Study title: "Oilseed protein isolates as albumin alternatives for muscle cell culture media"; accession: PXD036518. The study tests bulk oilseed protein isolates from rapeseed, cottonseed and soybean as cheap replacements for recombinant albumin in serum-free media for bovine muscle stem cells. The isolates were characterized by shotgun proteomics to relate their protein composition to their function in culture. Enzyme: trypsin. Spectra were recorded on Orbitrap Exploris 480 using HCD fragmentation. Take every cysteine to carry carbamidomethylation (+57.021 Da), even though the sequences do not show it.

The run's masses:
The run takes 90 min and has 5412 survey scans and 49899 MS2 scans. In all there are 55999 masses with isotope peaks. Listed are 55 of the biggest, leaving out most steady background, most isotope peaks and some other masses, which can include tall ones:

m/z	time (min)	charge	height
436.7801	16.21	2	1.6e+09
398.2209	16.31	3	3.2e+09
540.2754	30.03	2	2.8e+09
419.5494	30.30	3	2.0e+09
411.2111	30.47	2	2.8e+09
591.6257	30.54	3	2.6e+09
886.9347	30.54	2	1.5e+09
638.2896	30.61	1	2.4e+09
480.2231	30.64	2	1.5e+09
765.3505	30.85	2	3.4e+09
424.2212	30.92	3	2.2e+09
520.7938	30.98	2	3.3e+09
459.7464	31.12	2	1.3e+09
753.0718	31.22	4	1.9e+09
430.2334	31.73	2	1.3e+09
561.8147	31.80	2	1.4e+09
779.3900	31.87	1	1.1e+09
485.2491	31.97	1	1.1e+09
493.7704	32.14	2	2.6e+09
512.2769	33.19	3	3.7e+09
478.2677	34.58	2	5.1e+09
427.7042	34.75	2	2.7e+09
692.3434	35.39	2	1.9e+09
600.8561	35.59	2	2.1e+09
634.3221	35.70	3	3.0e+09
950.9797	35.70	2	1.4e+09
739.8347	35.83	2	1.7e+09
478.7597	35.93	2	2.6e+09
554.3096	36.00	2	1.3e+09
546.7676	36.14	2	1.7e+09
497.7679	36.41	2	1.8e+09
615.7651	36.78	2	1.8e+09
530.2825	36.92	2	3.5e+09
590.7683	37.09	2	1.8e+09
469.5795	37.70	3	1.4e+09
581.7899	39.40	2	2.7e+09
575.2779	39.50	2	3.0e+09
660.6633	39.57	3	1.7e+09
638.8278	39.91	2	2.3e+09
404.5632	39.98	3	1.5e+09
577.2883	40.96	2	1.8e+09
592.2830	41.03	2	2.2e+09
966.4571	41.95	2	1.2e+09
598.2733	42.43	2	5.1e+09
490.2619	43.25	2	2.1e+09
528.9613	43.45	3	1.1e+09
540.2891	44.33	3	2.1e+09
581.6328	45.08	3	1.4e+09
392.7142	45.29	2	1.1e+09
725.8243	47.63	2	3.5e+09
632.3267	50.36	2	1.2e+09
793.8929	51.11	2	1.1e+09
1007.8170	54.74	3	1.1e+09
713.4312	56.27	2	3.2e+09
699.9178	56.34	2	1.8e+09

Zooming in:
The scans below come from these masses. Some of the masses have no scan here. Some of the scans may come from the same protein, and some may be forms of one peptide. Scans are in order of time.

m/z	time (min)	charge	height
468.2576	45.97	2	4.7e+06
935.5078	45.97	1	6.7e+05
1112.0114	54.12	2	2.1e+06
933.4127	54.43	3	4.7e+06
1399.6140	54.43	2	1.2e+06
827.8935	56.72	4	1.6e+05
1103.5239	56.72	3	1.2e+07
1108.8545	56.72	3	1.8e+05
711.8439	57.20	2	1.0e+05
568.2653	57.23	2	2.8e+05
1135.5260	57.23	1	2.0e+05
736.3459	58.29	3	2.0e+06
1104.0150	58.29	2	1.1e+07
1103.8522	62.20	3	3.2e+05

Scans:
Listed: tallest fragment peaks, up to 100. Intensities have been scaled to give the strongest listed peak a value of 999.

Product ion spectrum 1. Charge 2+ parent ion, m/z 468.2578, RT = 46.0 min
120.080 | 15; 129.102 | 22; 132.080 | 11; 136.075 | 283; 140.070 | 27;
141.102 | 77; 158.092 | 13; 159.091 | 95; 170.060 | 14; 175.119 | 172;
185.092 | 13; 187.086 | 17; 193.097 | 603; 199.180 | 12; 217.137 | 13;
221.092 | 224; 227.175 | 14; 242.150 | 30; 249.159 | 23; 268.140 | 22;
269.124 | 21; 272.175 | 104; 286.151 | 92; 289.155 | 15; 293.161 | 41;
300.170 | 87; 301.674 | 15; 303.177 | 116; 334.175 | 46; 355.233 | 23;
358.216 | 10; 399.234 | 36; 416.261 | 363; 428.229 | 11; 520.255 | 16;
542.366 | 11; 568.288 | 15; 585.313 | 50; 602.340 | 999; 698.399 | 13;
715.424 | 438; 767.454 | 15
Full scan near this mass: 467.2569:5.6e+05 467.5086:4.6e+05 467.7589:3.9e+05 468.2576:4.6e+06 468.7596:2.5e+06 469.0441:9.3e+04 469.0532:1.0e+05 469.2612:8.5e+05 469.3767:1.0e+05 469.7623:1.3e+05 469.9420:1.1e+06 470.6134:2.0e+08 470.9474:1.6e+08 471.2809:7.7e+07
Fragment assignments:
175.119  y1
303.177  y2
416.261  y3
602.340  y4
301.674  y4++
715.424  y5
358.216  y5++
221.092  b2
334.175  b3
520.255  b4
158.092  y1-NH3
286.151  y2-NH3
399.234  y3-NH3
585.313  y4-NH3
293.161  y4-NH3++
698.399  y5-NH3
193.097  a2
242.150  internal IQ
272.175  internal IW-CO
300.170  internal IW
428.229  internal WIQ
136.075  imm Y
159.091  imm W
Peptide: GYIWIQR
Confidence: very high, 98%

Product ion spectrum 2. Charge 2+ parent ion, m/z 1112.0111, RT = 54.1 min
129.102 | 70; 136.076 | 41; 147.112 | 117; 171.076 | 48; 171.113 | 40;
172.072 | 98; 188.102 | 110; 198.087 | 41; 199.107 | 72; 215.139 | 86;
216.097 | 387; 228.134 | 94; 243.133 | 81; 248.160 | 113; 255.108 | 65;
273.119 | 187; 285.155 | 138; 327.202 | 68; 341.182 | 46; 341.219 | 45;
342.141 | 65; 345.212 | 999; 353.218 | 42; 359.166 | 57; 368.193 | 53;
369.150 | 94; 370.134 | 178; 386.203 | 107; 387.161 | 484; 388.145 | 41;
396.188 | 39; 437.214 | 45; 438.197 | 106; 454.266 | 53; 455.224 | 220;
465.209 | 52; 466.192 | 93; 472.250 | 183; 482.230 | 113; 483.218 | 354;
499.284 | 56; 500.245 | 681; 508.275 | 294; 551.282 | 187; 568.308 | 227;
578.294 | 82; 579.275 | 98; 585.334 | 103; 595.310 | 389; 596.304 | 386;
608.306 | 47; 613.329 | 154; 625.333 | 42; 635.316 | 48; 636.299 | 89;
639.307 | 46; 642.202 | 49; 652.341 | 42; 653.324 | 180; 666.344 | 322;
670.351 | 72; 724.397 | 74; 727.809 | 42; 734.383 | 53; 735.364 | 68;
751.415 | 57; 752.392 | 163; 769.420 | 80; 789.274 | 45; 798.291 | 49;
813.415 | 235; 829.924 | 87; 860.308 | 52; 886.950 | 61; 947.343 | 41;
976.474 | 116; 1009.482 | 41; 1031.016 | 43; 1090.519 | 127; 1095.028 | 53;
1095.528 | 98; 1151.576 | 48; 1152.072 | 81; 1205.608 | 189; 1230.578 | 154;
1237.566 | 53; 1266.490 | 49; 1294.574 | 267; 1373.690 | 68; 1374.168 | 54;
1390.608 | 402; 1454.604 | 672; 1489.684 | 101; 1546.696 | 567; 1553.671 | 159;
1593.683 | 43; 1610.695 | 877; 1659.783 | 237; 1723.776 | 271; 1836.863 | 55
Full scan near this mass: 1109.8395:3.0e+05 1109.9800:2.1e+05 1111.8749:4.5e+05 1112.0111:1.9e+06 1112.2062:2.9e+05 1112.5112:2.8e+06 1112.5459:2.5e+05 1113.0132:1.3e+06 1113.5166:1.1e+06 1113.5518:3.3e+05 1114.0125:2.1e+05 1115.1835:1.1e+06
Fragment assignments:
147.112  y1
248.160  y2
345.212  y3
508.275  y4
595.310  y5
666.344  y6
813.415  y7
976.474  y8
1090.519  y9
1294.574  y11
1454.604  y12
727.809  y12++
1553.671  y13
1610.695  y14
1723.776  y15
1836.863  y16
216.097  b2
273.119  b3
387.161  b4
500.245  b5
613.329  b6
670.351  b7
769.420  b8
129.102  y1-H2O
327.202  y3-H2O
1230.578  y11-CH4SO
1390.608  y12-CH4SO
1489.684  y13-CH4SO
1546.696  y14-CH4SO
1659.783  y15-CH4SO
198.087  b2-H2O
255.108  b3-H2O
369.150  b4-H2O
370.134  b4-NH3
482.230  b5-H2O
483.218  b5-NH3
596.304  b6-NH3
652.341  b7-H2O
653.324  b7-NH3
751.415  b8-H2O
752.392  b8-NH3
188.102  a2
359.166  a4
472.250  a5
585.334  a6
171.113  internal LG
172.072  internal GN
199.107  internal PT
228.134  internal NL
285.155  internal GNL
341.219  internal NLL
386.203  internal TGNL
136.076  imm Y
Peptide: NTGNLLGVCGM(ox)NYFASYPTK
Confidence: very high, 99%

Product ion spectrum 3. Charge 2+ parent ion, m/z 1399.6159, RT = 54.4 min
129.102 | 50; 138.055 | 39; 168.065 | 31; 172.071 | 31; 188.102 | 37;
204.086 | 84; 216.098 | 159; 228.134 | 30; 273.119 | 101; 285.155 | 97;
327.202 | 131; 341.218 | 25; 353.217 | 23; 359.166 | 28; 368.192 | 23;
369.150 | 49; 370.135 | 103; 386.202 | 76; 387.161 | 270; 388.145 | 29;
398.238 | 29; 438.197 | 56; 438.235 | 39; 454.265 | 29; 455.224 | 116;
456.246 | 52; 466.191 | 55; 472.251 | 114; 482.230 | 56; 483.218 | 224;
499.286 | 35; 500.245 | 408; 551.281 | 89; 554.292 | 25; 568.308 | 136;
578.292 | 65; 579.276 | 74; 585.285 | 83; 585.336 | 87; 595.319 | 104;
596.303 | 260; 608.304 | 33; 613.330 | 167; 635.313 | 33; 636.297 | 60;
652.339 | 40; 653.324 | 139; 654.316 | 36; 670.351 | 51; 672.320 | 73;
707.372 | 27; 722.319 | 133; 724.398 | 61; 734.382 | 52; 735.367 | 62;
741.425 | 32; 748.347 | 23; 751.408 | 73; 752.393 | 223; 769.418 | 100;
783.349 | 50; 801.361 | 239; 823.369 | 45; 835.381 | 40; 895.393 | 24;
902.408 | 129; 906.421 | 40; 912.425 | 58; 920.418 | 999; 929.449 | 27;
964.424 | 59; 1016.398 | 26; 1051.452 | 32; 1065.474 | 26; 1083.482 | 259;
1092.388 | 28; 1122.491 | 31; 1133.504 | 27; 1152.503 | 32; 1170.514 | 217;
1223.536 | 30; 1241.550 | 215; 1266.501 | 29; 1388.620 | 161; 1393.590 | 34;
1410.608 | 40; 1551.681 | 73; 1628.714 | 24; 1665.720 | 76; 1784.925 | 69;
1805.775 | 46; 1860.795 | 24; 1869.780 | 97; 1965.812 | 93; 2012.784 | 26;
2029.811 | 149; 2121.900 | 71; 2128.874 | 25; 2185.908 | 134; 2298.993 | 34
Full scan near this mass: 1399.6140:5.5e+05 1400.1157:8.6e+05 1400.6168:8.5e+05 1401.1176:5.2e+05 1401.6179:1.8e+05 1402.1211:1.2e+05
Compared with scan 2, the neutral mass is about 575.21 Da heavier. The peaks in common include that scan's b2, b3, b4, b5, b6, b7 and b8. Moved by the same mass: that scan's y1 to 722.319 (y6 here), y2 to 823.369 (y7 here), y3 to 920.418 (y8 here), y4 to 1083.482 (y9 here), y5 to 1170.514 (y10 here).
Fragment assignments:
722.319  y6
823.369  y7
920.418  y8
1083.482  y9
1170.514  y10
1241.550  y11
1388.620  y12
1551.681  y13
1665.720  y14
1869.780  y16
2029.811  y17
2128.874  y18
2185.908  y19
2298.993  y20
216.098  b2
273.119  b3
387.161  b4
500.245  b5
613.330  b6
670.351  b7
769.418  b8
929.449  b9
1133.504  b11
1410.608  b13
1628.714  b15
902.408  y8-H2O
1065.474  y9-H2O
1152.503  y10-H2O
1223.536  y11-H2O
1805.775  y16-CH4SO
1965.812  y17-CH4SO
2012.784  y17-NH3
2121.900  y19-CH4SO
369.150  b4-H2O
370.135  b4-NH3
482.230  b5-H2O
483.218  b5-NH3
595.319  b6-H2O
596.303  b6-NH3
652.339  b7-H2O
653.324  b7-NH3
751.408  b8-H2O
752.393  b8-NH3
912.425  b9-NH3
1393.590  b13-NH3
1860.795  b17-H2O
188.102  a2
359.166  a4
472.251  a5
585.336  a6
741.425  a8
172.071  internal GN
228.134  internal NL
285.155  internal GNL
327.202  internal PTK
341.218  internal NLL
386.202  internal TGNL
398.238  internal GNLL
456.246  internal PTKE
585.285  internal PTKEE
672.320  internal PTKEES
Peptide: NTGNLLGVCGM(ox)NYFASYPTKEESET
Confidence: very high, 99%

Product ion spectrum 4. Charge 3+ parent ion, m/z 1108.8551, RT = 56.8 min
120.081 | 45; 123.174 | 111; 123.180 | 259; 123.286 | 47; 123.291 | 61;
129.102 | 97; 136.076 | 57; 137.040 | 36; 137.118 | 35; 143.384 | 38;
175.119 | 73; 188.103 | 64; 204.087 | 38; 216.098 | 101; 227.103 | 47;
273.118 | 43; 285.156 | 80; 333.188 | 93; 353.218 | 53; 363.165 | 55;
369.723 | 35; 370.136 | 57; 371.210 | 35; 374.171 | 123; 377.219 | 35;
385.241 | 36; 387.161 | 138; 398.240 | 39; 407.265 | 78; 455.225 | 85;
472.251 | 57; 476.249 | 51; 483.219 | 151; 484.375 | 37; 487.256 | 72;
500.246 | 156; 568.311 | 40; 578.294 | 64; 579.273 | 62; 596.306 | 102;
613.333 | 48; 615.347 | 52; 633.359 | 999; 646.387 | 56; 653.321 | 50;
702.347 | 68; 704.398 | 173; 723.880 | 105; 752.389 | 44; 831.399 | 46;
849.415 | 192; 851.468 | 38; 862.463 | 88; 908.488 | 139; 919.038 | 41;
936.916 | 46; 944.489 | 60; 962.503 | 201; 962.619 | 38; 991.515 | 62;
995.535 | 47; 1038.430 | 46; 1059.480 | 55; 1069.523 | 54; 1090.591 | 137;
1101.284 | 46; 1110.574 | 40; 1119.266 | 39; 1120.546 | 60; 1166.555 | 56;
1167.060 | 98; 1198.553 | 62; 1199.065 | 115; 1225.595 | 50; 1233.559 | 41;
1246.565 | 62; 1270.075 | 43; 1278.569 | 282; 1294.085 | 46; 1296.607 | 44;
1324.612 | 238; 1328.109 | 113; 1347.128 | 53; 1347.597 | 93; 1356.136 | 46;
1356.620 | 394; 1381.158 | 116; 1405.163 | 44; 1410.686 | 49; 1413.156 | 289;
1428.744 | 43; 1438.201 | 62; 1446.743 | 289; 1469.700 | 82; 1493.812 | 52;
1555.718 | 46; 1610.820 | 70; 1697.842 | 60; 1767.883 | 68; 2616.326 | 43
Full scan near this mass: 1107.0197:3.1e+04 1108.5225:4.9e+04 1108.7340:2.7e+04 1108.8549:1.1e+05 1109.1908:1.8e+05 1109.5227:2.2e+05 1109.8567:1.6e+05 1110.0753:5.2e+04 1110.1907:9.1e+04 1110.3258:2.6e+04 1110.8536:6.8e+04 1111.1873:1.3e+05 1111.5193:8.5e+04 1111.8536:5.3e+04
Relative to scan 3, the neutral mass is about 526.33 Da heavier. Shared peaks include scan 3's b2, b3, b4, b5 and b6. Shifted by that mass: that scan's y8 to 1446.743 (y13 here), y11 to 1767.883 (y16 here).
Fragment assignments:
175.119  y1
333.188  y3
646.387  y6
862.463  y8
991.515  y9
1120.546  y10
1446.743  y13
723.880  y13++
1767.883  y16
1198.553  y21++
1278.569  y22++
1328.109  y23++
1356.620  y24++
1413.156  y25++
1469.700  y26++
216.098  b2
273.118  b3
387.161  b4
500.246  b5
613.333  b6
487.256  y9-H2O++
1428.744  y13-H2O
1166.555  y21-CH4SO++
1246.565  y22-CH4SO++
1270.075  y22-NH3++
1324.612  y24-CH4SO++
1347.597  y24-H2O++
1381.158  y25-CH4SO++
370.136  b4-NH3
483.219  b5-NH3
596.306  b6-NH3
653.321  b7-NH3
752.389  b8-NH3
188.103  a2
472.251  a5
285.156  internal GNL
398.240  internal GNLL
120.081  imm F
136.076  imm Y
1167.060  y21-CH4SO++ isotope
1199.065  y21++ isotope
Peptide: NTGNLLGVCGM(ox)NYFASYPTKEESETLVSAR
Confidence: very high, 99%

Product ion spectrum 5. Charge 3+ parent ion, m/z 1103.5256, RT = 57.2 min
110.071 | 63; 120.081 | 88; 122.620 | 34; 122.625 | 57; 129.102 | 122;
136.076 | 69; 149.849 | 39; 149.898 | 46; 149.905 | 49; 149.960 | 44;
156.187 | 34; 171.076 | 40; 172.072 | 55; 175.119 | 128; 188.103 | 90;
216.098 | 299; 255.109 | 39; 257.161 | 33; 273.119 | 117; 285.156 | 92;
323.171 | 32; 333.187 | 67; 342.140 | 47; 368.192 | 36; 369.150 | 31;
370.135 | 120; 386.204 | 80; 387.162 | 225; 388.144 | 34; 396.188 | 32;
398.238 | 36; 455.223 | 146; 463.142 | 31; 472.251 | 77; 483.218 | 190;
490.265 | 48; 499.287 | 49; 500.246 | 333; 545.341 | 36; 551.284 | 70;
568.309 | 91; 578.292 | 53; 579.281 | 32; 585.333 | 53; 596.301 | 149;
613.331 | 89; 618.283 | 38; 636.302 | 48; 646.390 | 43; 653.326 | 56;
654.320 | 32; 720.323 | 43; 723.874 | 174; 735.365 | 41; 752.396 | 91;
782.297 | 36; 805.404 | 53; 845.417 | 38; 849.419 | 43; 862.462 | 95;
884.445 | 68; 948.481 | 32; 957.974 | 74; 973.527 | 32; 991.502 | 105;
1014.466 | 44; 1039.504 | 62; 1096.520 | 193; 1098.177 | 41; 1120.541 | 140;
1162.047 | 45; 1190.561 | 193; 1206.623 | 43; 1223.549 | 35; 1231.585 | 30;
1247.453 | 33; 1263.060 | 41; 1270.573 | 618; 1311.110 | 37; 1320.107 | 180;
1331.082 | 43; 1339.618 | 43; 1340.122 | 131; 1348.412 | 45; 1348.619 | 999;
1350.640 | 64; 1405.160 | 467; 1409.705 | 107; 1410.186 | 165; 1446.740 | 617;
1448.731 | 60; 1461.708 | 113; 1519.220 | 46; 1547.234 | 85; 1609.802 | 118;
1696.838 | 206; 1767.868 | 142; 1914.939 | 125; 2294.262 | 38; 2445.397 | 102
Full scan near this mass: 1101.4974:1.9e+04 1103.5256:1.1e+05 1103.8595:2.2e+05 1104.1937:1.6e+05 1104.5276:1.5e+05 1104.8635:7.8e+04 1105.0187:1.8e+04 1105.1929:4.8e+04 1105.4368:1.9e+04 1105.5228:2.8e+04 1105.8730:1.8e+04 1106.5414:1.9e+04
Against scan 4, the neutral mass is about 15.99 Da lighter. Shared peaks include that scan's y3, y6, y8, y9, y10, y13, y13++ and y16. Moved by the same mass, divided by the ion's charge: that scan's y21++ to 1190.561, y22++ to 1270.573, y23++ to 1320.107, y24++ to 1348.619, y25++ to 1405.160.
Fragment assignments:
175.119  y1
333.187  y3
545.341  y5
646.390  y6
862.462  y8
991.502  y9
1120.541  y10
1446.740  y13
723.874  y13++
1609.802  y14
805.404  y14++
1696.838  y15
1767.868  y16
884.445  y16++
1914.939  y17
957.974  y17++
1039.504  y18++
1096.520  y19++
1162.047  y20++
1190.561  y21++
1270.573  y22++
1320.107  y23++
1348.619  y24++
1405.160  y25++
1461.708  y26++
1547.234  y28++
216.098  b2
273.119  b3
387.162  b4
500.246  b5
613.331  b6
1311.110  y23-H2O++
1339.618  y24-H2O++
255.109  b3-H2O
369.150  b4-H2O
370.135  b4-NH3
483.218  b5-NH3
596.301  b6-NH3
653.326  b7-NH3
752.396  b8-NH3
188.103  a2
472.251  a5
585.333  a6
172.072  internal GN
285.156  internal GNL
386.204  internal TGNL
398.238  internal GNLL
463.142  internal CGMN
490.265  internal YPTK
120.081  imm F
136.076  imm Y
1340.122  y24-H2O++ isotope
Peptide: NTGNLLGVCGMNYFASYPTKEESETLVSAR
Confidence: very high, 99%

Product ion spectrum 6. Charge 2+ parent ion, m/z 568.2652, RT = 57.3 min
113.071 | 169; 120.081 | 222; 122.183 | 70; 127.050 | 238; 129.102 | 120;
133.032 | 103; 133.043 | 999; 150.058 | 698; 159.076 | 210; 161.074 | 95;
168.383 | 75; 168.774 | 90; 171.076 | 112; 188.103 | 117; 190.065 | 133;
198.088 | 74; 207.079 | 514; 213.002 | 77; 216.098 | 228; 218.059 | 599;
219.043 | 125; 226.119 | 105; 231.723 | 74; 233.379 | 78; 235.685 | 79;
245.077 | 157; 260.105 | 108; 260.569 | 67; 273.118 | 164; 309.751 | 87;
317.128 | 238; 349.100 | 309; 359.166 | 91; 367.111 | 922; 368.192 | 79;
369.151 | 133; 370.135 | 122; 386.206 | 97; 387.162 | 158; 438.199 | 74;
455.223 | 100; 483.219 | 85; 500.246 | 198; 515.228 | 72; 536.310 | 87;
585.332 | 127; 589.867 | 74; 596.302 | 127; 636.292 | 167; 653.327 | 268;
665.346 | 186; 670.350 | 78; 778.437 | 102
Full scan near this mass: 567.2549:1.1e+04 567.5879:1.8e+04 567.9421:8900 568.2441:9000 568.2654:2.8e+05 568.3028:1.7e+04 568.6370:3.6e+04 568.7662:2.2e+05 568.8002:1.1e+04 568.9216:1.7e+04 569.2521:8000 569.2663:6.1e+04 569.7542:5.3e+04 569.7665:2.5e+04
Compared with scan 5, this peptide measures about 2173.04 Da lighter. Shared peaks include scan 5's b2, b3, b4 and b5.
Fragment assignments:
150.058  y1
207.079  y2
367.111  y3
216.098  b2
273.118  b3
387.162  b4
500.246  b5
670.350  b7
349.100  y3-H2O
198.088  b2-H2O
369.151  b4-H2O
370.135  b4-NH3
483.219  b5-NH3
596.302  b6-NH3
653.327  b7-NH3
188.103  a2
359.166  a4
159.076  internal TG
190.065  internal CG-CO
218.059  internal CG
260.105  internal VC
317.128  internal GVC
386.206  internal TGNL
133.043  imm C(cam)
Peptide: NTGNLLGVCGM
Confidence: very high, 99%

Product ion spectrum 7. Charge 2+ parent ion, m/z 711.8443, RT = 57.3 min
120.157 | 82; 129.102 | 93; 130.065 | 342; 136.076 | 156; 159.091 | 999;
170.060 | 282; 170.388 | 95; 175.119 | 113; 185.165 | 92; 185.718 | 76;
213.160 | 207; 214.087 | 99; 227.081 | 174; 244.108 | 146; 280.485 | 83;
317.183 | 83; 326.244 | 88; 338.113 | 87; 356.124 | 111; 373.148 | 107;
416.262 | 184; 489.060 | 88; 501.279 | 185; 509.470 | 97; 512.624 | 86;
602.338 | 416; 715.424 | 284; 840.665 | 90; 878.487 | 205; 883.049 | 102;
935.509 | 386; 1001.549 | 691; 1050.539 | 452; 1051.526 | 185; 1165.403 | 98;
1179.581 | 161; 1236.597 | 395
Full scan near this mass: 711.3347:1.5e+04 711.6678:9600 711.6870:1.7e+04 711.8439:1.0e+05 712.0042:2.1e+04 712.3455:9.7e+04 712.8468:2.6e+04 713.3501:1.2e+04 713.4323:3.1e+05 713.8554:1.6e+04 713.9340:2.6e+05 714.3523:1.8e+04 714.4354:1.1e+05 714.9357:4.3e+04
Compared with scan 1, this peptide measures about 487.17 Da heavier. Shared peaks include that scan's y1, y3, y4 and y5.
Fragment assignments:
175.119  y1
416.262  y3
602.338  y4
715.424  y5
878.487  y6
935.509  y7
1050.539  y8
1179.581  y9
1236.597  y10
244.108  b2
373.148  b3
136.076  imm Y
159.091  imm W
Peptide: WGEDGYIWIQR
Confidence: very high, 99%

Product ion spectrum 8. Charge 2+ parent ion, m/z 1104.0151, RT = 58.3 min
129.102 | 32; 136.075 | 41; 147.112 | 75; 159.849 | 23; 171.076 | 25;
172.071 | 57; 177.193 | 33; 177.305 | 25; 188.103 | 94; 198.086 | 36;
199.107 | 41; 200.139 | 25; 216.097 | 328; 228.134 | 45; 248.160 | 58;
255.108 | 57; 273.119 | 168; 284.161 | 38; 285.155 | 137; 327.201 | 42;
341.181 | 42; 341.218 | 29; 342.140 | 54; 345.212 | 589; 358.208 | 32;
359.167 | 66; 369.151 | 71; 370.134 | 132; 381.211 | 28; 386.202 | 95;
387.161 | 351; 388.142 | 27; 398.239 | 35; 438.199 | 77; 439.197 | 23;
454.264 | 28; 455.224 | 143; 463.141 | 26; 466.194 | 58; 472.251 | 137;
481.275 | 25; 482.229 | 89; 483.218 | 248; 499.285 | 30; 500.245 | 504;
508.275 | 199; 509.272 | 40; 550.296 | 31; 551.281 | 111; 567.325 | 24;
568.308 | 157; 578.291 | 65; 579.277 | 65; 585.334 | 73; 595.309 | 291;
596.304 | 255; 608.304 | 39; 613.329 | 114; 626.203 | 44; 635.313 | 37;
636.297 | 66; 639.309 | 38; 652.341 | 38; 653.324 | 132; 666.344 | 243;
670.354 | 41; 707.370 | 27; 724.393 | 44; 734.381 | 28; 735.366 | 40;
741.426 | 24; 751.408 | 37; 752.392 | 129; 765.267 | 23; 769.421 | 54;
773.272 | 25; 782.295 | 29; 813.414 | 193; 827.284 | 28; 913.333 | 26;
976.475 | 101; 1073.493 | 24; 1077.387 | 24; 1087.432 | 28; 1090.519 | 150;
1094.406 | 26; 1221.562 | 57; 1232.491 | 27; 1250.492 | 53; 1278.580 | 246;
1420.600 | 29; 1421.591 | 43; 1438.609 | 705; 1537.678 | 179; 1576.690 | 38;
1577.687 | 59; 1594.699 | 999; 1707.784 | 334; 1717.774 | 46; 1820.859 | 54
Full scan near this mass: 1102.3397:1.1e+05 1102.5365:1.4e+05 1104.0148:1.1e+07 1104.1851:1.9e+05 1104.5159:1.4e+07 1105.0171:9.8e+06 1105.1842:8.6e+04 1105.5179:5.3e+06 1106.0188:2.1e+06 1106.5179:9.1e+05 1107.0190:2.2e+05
Relative to scan 2, the neutral mass is about 15.99 Da lighter. Shared peaks include that scan's y2, y3, y4, y5, y6, y7, y8 and y9. Shifted by that mass: scan 2's y11 to 1278.580, y12 to 1438.609, y13 to 1537.678, y14 to 1594.699, y15 to 1707.784.
Fragment assignments:
147.112  y1
248.160  y2
345.212  y3
508.275  y4
595.309  y5
666.344  y6
813.414  y7
976.475  y8
1090.519  y9
1221.562  y10
1278.580  y11
1438.609  y12
1537.678  y13
1594.699  y14
1707.784  y15
1820.859  y16
216.097  b2
273.119  b3
387.161  b4
500.245  b5
613.329  b6
670.354  b7
769.421  b8
129.102  y1-H2O
327.201  y3-H2O
1073.493  y9-NH3
1420.600  y12-H2O
1421.591  y12-NH3
1576.690  y14-H2O
1577.687  y14-NH3
198.086  b2-H2O
255.108  b3-H2O
369.151  b4-H2O
370.134  b4-NH3
483.218  b5-NH3
596.304  b6-NH3
652.341  b7-H2O
653.324  b7-NH3
751.408  b8-H2O
752.392  b8-NH3
188.103  a2
359.167  a4
472.251  a5
585.334  a6
741.426  a8
172.071  internal GN
199.107  internal PT
200.139  internal NL-CO
228.134  internal NL
285.155  internal GNL
341.218  internal NLL
386.202  internal TGNL
398.239  internal GNLL
463.141  internal CGMN
136.075  imm Y
Peptide: NTGNLLGVCGMNYFASYPTK
Confidence: very high, 99%

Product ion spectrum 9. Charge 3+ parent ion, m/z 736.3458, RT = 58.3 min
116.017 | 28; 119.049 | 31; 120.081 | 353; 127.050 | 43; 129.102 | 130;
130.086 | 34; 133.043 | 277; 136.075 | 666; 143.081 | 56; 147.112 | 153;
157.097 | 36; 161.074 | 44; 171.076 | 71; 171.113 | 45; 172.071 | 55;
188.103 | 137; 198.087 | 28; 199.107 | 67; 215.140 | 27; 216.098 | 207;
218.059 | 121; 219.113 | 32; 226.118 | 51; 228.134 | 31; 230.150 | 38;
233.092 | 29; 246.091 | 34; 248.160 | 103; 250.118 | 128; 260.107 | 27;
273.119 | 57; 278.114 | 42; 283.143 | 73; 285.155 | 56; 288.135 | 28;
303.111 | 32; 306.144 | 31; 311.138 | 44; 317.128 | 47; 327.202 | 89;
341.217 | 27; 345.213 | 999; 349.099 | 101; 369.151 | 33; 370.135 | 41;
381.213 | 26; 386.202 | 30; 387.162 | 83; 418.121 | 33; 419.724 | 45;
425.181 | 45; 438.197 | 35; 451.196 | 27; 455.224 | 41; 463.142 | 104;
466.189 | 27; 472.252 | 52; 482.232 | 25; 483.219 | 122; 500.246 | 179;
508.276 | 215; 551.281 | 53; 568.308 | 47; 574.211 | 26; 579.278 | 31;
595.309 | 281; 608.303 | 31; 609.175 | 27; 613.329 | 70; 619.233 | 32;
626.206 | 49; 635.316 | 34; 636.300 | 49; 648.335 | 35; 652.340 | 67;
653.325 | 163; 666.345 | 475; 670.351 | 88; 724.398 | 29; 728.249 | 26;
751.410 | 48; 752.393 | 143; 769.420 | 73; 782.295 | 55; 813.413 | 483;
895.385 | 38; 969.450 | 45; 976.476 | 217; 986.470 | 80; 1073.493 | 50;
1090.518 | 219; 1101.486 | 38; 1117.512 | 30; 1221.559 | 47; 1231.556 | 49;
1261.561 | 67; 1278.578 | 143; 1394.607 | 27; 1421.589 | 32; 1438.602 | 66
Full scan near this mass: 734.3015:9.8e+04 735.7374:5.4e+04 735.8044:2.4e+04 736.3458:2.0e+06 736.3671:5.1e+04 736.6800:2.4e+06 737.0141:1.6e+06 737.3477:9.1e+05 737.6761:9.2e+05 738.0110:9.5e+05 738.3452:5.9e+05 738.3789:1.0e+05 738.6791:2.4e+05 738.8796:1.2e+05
Same neutral mass as scan 8, in a different charge state and at about the same time. Recurring here: scan 8's y5, y6, y7, y8, y9, y10, y11 and y12.
Fragment assignments:
147.112  y1
248.160  y2
345.213  y3
508.276  y4
595.309  y5
666.345  y6
813.413  y7
976.476  y8
1090.518  y9
1221.559  y10
1278.578  y11
1438.602  y12
216.098  b2
273.119  b3
387.162  b4
500.246  b5
613.329  b6
670.351  b7
769.420  b8
986.470  b10
1117.512  b11
1231.556  b12
1394.607  b13
129.102  y1-H2O
130.086  y1-NH3
230.150  y2-H2O
327.202  y3-H2O
648.335  y6-H2O
1073.493  y9-NH3
1261.561  y11-NH3
1421.589  y12-NH3
198.087  b2-H2O
369.151  b4-H2O
370.135  b4-NH3
482.232  b5-H2O
483.219  b5-NH3
652.340  b7-H2O
653.325  b7-NH3
751.410  b8-H2O
752.393  b8-NH3
969.450  b10-NH3
188.103  a2
472.252  a5
157.097  internal GV
171.113  internal LG
172.071  internal GN
199.107  internal PT
218.059  internal CG
219.113  internal FA
228.134  internal NL
246.091  internal MN
250.118  internal NY-CO
260.107  internal VC
278.114  internal NY
283.143  internal YF-CO
285.155  internal GNL
288.135  internal FAS-H2O
303.111  internal GMN
306.144  internal FAS
311.138  internal YF
317.128  internal GVC
341.217  internal NLL
349.099  internal CGM
386.202  internal TGNL
425.181  internal NYF
463.142  internal CGMN
120.081  imm F
133.043  imm C(cam)
136.075  imm Y
Peptide: NTGNLLGVCGMNYFASYPTK
Confidence: very high, 99%

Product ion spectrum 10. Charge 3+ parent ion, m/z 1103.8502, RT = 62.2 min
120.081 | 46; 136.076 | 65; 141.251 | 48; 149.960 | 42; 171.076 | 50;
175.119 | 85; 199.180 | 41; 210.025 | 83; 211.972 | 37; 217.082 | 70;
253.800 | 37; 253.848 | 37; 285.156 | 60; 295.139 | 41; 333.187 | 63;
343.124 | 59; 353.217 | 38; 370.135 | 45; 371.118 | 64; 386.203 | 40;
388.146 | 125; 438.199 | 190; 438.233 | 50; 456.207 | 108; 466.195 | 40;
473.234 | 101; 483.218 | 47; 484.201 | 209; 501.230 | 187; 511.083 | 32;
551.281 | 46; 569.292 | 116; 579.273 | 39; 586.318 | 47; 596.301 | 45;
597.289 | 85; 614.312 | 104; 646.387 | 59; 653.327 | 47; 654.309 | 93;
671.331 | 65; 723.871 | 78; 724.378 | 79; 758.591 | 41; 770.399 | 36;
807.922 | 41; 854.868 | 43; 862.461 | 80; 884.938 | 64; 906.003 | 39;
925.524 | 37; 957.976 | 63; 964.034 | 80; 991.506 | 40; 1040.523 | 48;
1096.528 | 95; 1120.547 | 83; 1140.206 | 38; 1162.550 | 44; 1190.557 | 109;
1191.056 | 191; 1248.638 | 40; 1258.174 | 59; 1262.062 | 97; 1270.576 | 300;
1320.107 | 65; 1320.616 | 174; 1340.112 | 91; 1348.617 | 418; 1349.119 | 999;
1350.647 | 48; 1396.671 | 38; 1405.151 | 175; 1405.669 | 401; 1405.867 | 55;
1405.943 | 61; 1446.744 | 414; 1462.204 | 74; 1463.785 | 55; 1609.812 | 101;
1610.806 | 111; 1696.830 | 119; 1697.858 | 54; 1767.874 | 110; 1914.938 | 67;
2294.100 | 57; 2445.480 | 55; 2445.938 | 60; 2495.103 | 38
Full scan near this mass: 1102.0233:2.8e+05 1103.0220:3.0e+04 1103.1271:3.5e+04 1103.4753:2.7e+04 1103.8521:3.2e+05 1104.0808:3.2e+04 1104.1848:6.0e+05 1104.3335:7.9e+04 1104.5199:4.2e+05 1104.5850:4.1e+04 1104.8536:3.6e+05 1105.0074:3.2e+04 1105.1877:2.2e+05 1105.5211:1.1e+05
Against scan 5, this peptide measures about 0.97 Da heavier. The peaks in common include scan 5's y17, y17++, y19++, y21++, y22++, y23++, y24++ and y25++. Moved by the same mass: scan 5's b4 to 388.146, b5 to 501.230, b6 to 614.312.
Fragment assignments:
175.119  y1
333.187  y3
646.387  y6
862.461  y8
991.506  y9
1120.547  y10
1248.638  y11
1446.744  y13
723.871  y13++
1609.812  y14
1696.830  y15
1767.874  y16
1914.938  y17
957.976  y17++
1096.528  y19++
1190.557  y21++
1270.576  y22++
1320.107  y23++
1348.617  y24++
1405.151  y25++
217.082  b2
388.146  b4
501.230  b5
614.312  b6
671.331  b7
770.399  b8
1262.062  y22-NH3++
1340.112  y24-NH3++
370.135  b4-H2O
371.118  b4-NH3
483.218  b5-H2O
484.201  b5-NH3
596.301  b6-H2O
597.289  b6-NH3
653.327  b7-H2O
654.309  b7-NH3
473.234  a5
586.318  a6
285.156  internal GNL
386.203  internal TGNL
120.081  imm F
136.076  imm Y
724.378  y13++ isotope
1191.056  y21++ isotope
1320.616  y23++ isotope
1349.119  y24++ isotope
1610.806  y14 isotope
Peptide: N(deam)TGNLLGVCGMNYFASYPTKEESETLVSAR
Confidence: moderate, 65%
Also possible: NTGN(deam)LLGVCGMNYFASYPTKEESETLVSAR [very low, 25%]
The fragments leave the site open.

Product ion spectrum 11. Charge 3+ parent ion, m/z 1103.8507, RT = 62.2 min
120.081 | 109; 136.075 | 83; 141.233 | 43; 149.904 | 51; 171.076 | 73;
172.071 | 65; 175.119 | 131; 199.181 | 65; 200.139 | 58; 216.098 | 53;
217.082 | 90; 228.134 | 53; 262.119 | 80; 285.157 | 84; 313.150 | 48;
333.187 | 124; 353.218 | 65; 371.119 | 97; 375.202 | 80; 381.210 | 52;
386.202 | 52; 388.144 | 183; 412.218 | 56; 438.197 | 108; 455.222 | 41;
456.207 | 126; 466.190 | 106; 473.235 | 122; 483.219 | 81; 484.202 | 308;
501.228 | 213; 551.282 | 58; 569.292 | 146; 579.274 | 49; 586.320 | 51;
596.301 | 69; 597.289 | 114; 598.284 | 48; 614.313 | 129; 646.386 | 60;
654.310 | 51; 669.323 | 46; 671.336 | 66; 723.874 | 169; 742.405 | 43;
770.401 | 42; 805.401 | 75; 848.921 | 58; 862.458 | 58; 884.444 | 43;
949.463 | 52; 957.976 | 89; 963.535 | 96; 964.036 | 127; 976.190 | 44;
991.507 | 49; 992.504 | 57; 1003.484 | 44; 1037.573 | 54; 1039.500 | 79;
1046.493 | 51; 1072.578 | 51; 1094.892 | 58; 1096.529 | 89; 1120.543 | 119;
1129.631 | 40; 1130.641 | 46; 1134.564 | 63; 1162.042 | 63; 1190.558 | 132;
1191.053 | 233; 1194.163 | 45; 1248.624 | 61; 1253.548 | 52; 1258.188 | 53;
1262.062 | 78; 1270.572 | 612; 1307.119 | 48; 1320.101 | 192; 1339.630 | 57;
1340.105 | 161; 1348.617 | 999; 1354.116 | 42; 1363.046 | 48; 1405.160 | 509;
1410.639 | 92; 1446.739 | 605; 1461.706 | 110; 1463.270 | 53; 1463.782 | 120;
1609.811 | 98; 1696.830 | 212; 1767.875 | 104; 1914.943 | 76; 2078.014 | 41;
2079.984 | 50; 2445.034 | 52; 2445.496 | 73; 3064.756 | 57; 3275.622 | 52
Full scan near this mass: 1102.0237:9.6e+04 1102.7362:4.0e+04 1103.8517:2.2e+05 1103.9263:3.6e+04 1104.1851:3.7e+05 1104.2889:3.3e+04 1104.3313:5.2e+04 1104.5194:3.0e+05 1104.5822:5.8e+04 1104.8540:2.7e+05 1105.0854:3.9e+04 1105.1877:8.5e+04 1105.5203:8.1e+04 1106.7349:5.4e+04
Against scan 5, this peptide measures about 0.98 Da heavier. Recurring here: that scan's y19++, y20++, y21++, y22++, y23++, y24++, y25++ and y26++. Shifted by that mass: scan 5's b4 to 388.144, b5 to 501.228, b6 to 614.313.
Fragment assignments:
175.119  y1
333.187  y3
646.386  y6
862.458  y8
991.507  y9
1120.543  y10
1248.624  y11
1446.739  y13
723.874  y13++
1609.811  y14
805.401  y14++
1696.830  y15
848.921  y15++
1767.875  y16
884.444  y16++
1914.943  y17
957.976  y17++
2078.014  y18
1039.500  y18++
1096.529  y19++
1162.042  y20++
1190.558  y21++
1270.572  y22++
1320.101  y23++
1348.617  y24++
1405.160  y25++
1461.706  y26++
216.098  b2
388.144  b4
501.228  b5
614.313  b6
671.336  b7
770.401  b8
949.463  y17-NH3++
1262.062  y22-NH3++
1339.630  y24-H2O++
1340.105  y24-NH3++
371.119  b4-NH3
483.219  b5-H2O
484.202  b5-NH3
596.301  b6-H2O
597.289  b6-NH3
654.310  b7-NH3
473.235  a5
586.320  a6
742.405  a8
217.082  internal ES
120.081  imm F
136.075  imm Y
992.504  y9 isotope
1191.053  y21++ isotope
Peptide: NTGN(deam)LLGVCGMNYFASYPTKEESETLVSAR
Confidence: moderate, 75%
Also possible: N(deam)TGNLLGVCGMNYFASYPTKEESETLVSAR [very low, 20%]
The fragments leave the site open.

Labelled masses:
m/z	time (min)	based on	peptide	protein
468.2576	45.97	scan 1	GYIWIQR	P34 probable thiol protease (P22895)
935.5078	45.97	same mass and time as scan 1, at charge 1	GYIWIQR	P34 probable thiol protease (P22895)
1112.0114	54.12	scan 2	NTGNLLGVCGM(ox)NYFASYPTK	P34 probable thiol protease (P22895)
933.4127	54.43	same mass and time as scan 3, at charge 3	NTGNLLGVCGM(ox)NYFASYPTKEESET	P34 probable thiol protease (P22895)
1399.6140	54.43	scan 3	NTGNLLGVCGM(ox)NYFASYPTKEESET	P34 probable thiol protease (P22895)
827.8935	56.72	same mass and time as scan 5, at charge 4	NTGNLLGVCGMNYFASYPTKEESETLVSAR	P34 probable thiol protease (P22895)
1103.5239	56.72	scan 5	NTGNLLGVCGMNYFASYPTKEESETLVSAR	P34 probable thiol protease (P22895)
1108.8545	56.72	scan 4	NTGNLLGVCGM(ox)NYFASYPTKEESETLVSAR	P34 probable thiol protease (P22895)
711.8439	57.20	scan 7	WGEDGYIWIQR	P34 probable thiol protease (P22895)
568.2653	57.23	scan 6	NTGNLLGVCGM	P34 probable thiol protease (P22895)
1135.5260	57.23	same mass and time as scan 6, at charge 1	NTGNLLGVCGM	P34 probable thiol protease (P22895)
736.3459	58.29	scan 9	NTGNLLGVCGMNYFASYPTK	P34 probable thiol protease (P22895)
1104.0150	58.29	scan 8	NTGNLLGVCGMNYFASYPTK	P34 probable thiol protease (P22895)
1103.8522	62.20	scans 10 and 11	NTGN(deam)LLGVCGMNYFASYPTKEESETLVSAR (site uncertain)	P34 probable thiol protease (P22895)

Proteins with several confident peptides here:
- Scans 1, 2, 3, 4, 5, 6, 7, 8, 9, 10 and 11: 6 peptides of P34 probable thiol protease (P22895). These scans cover residues 327-367 of its 379 residues.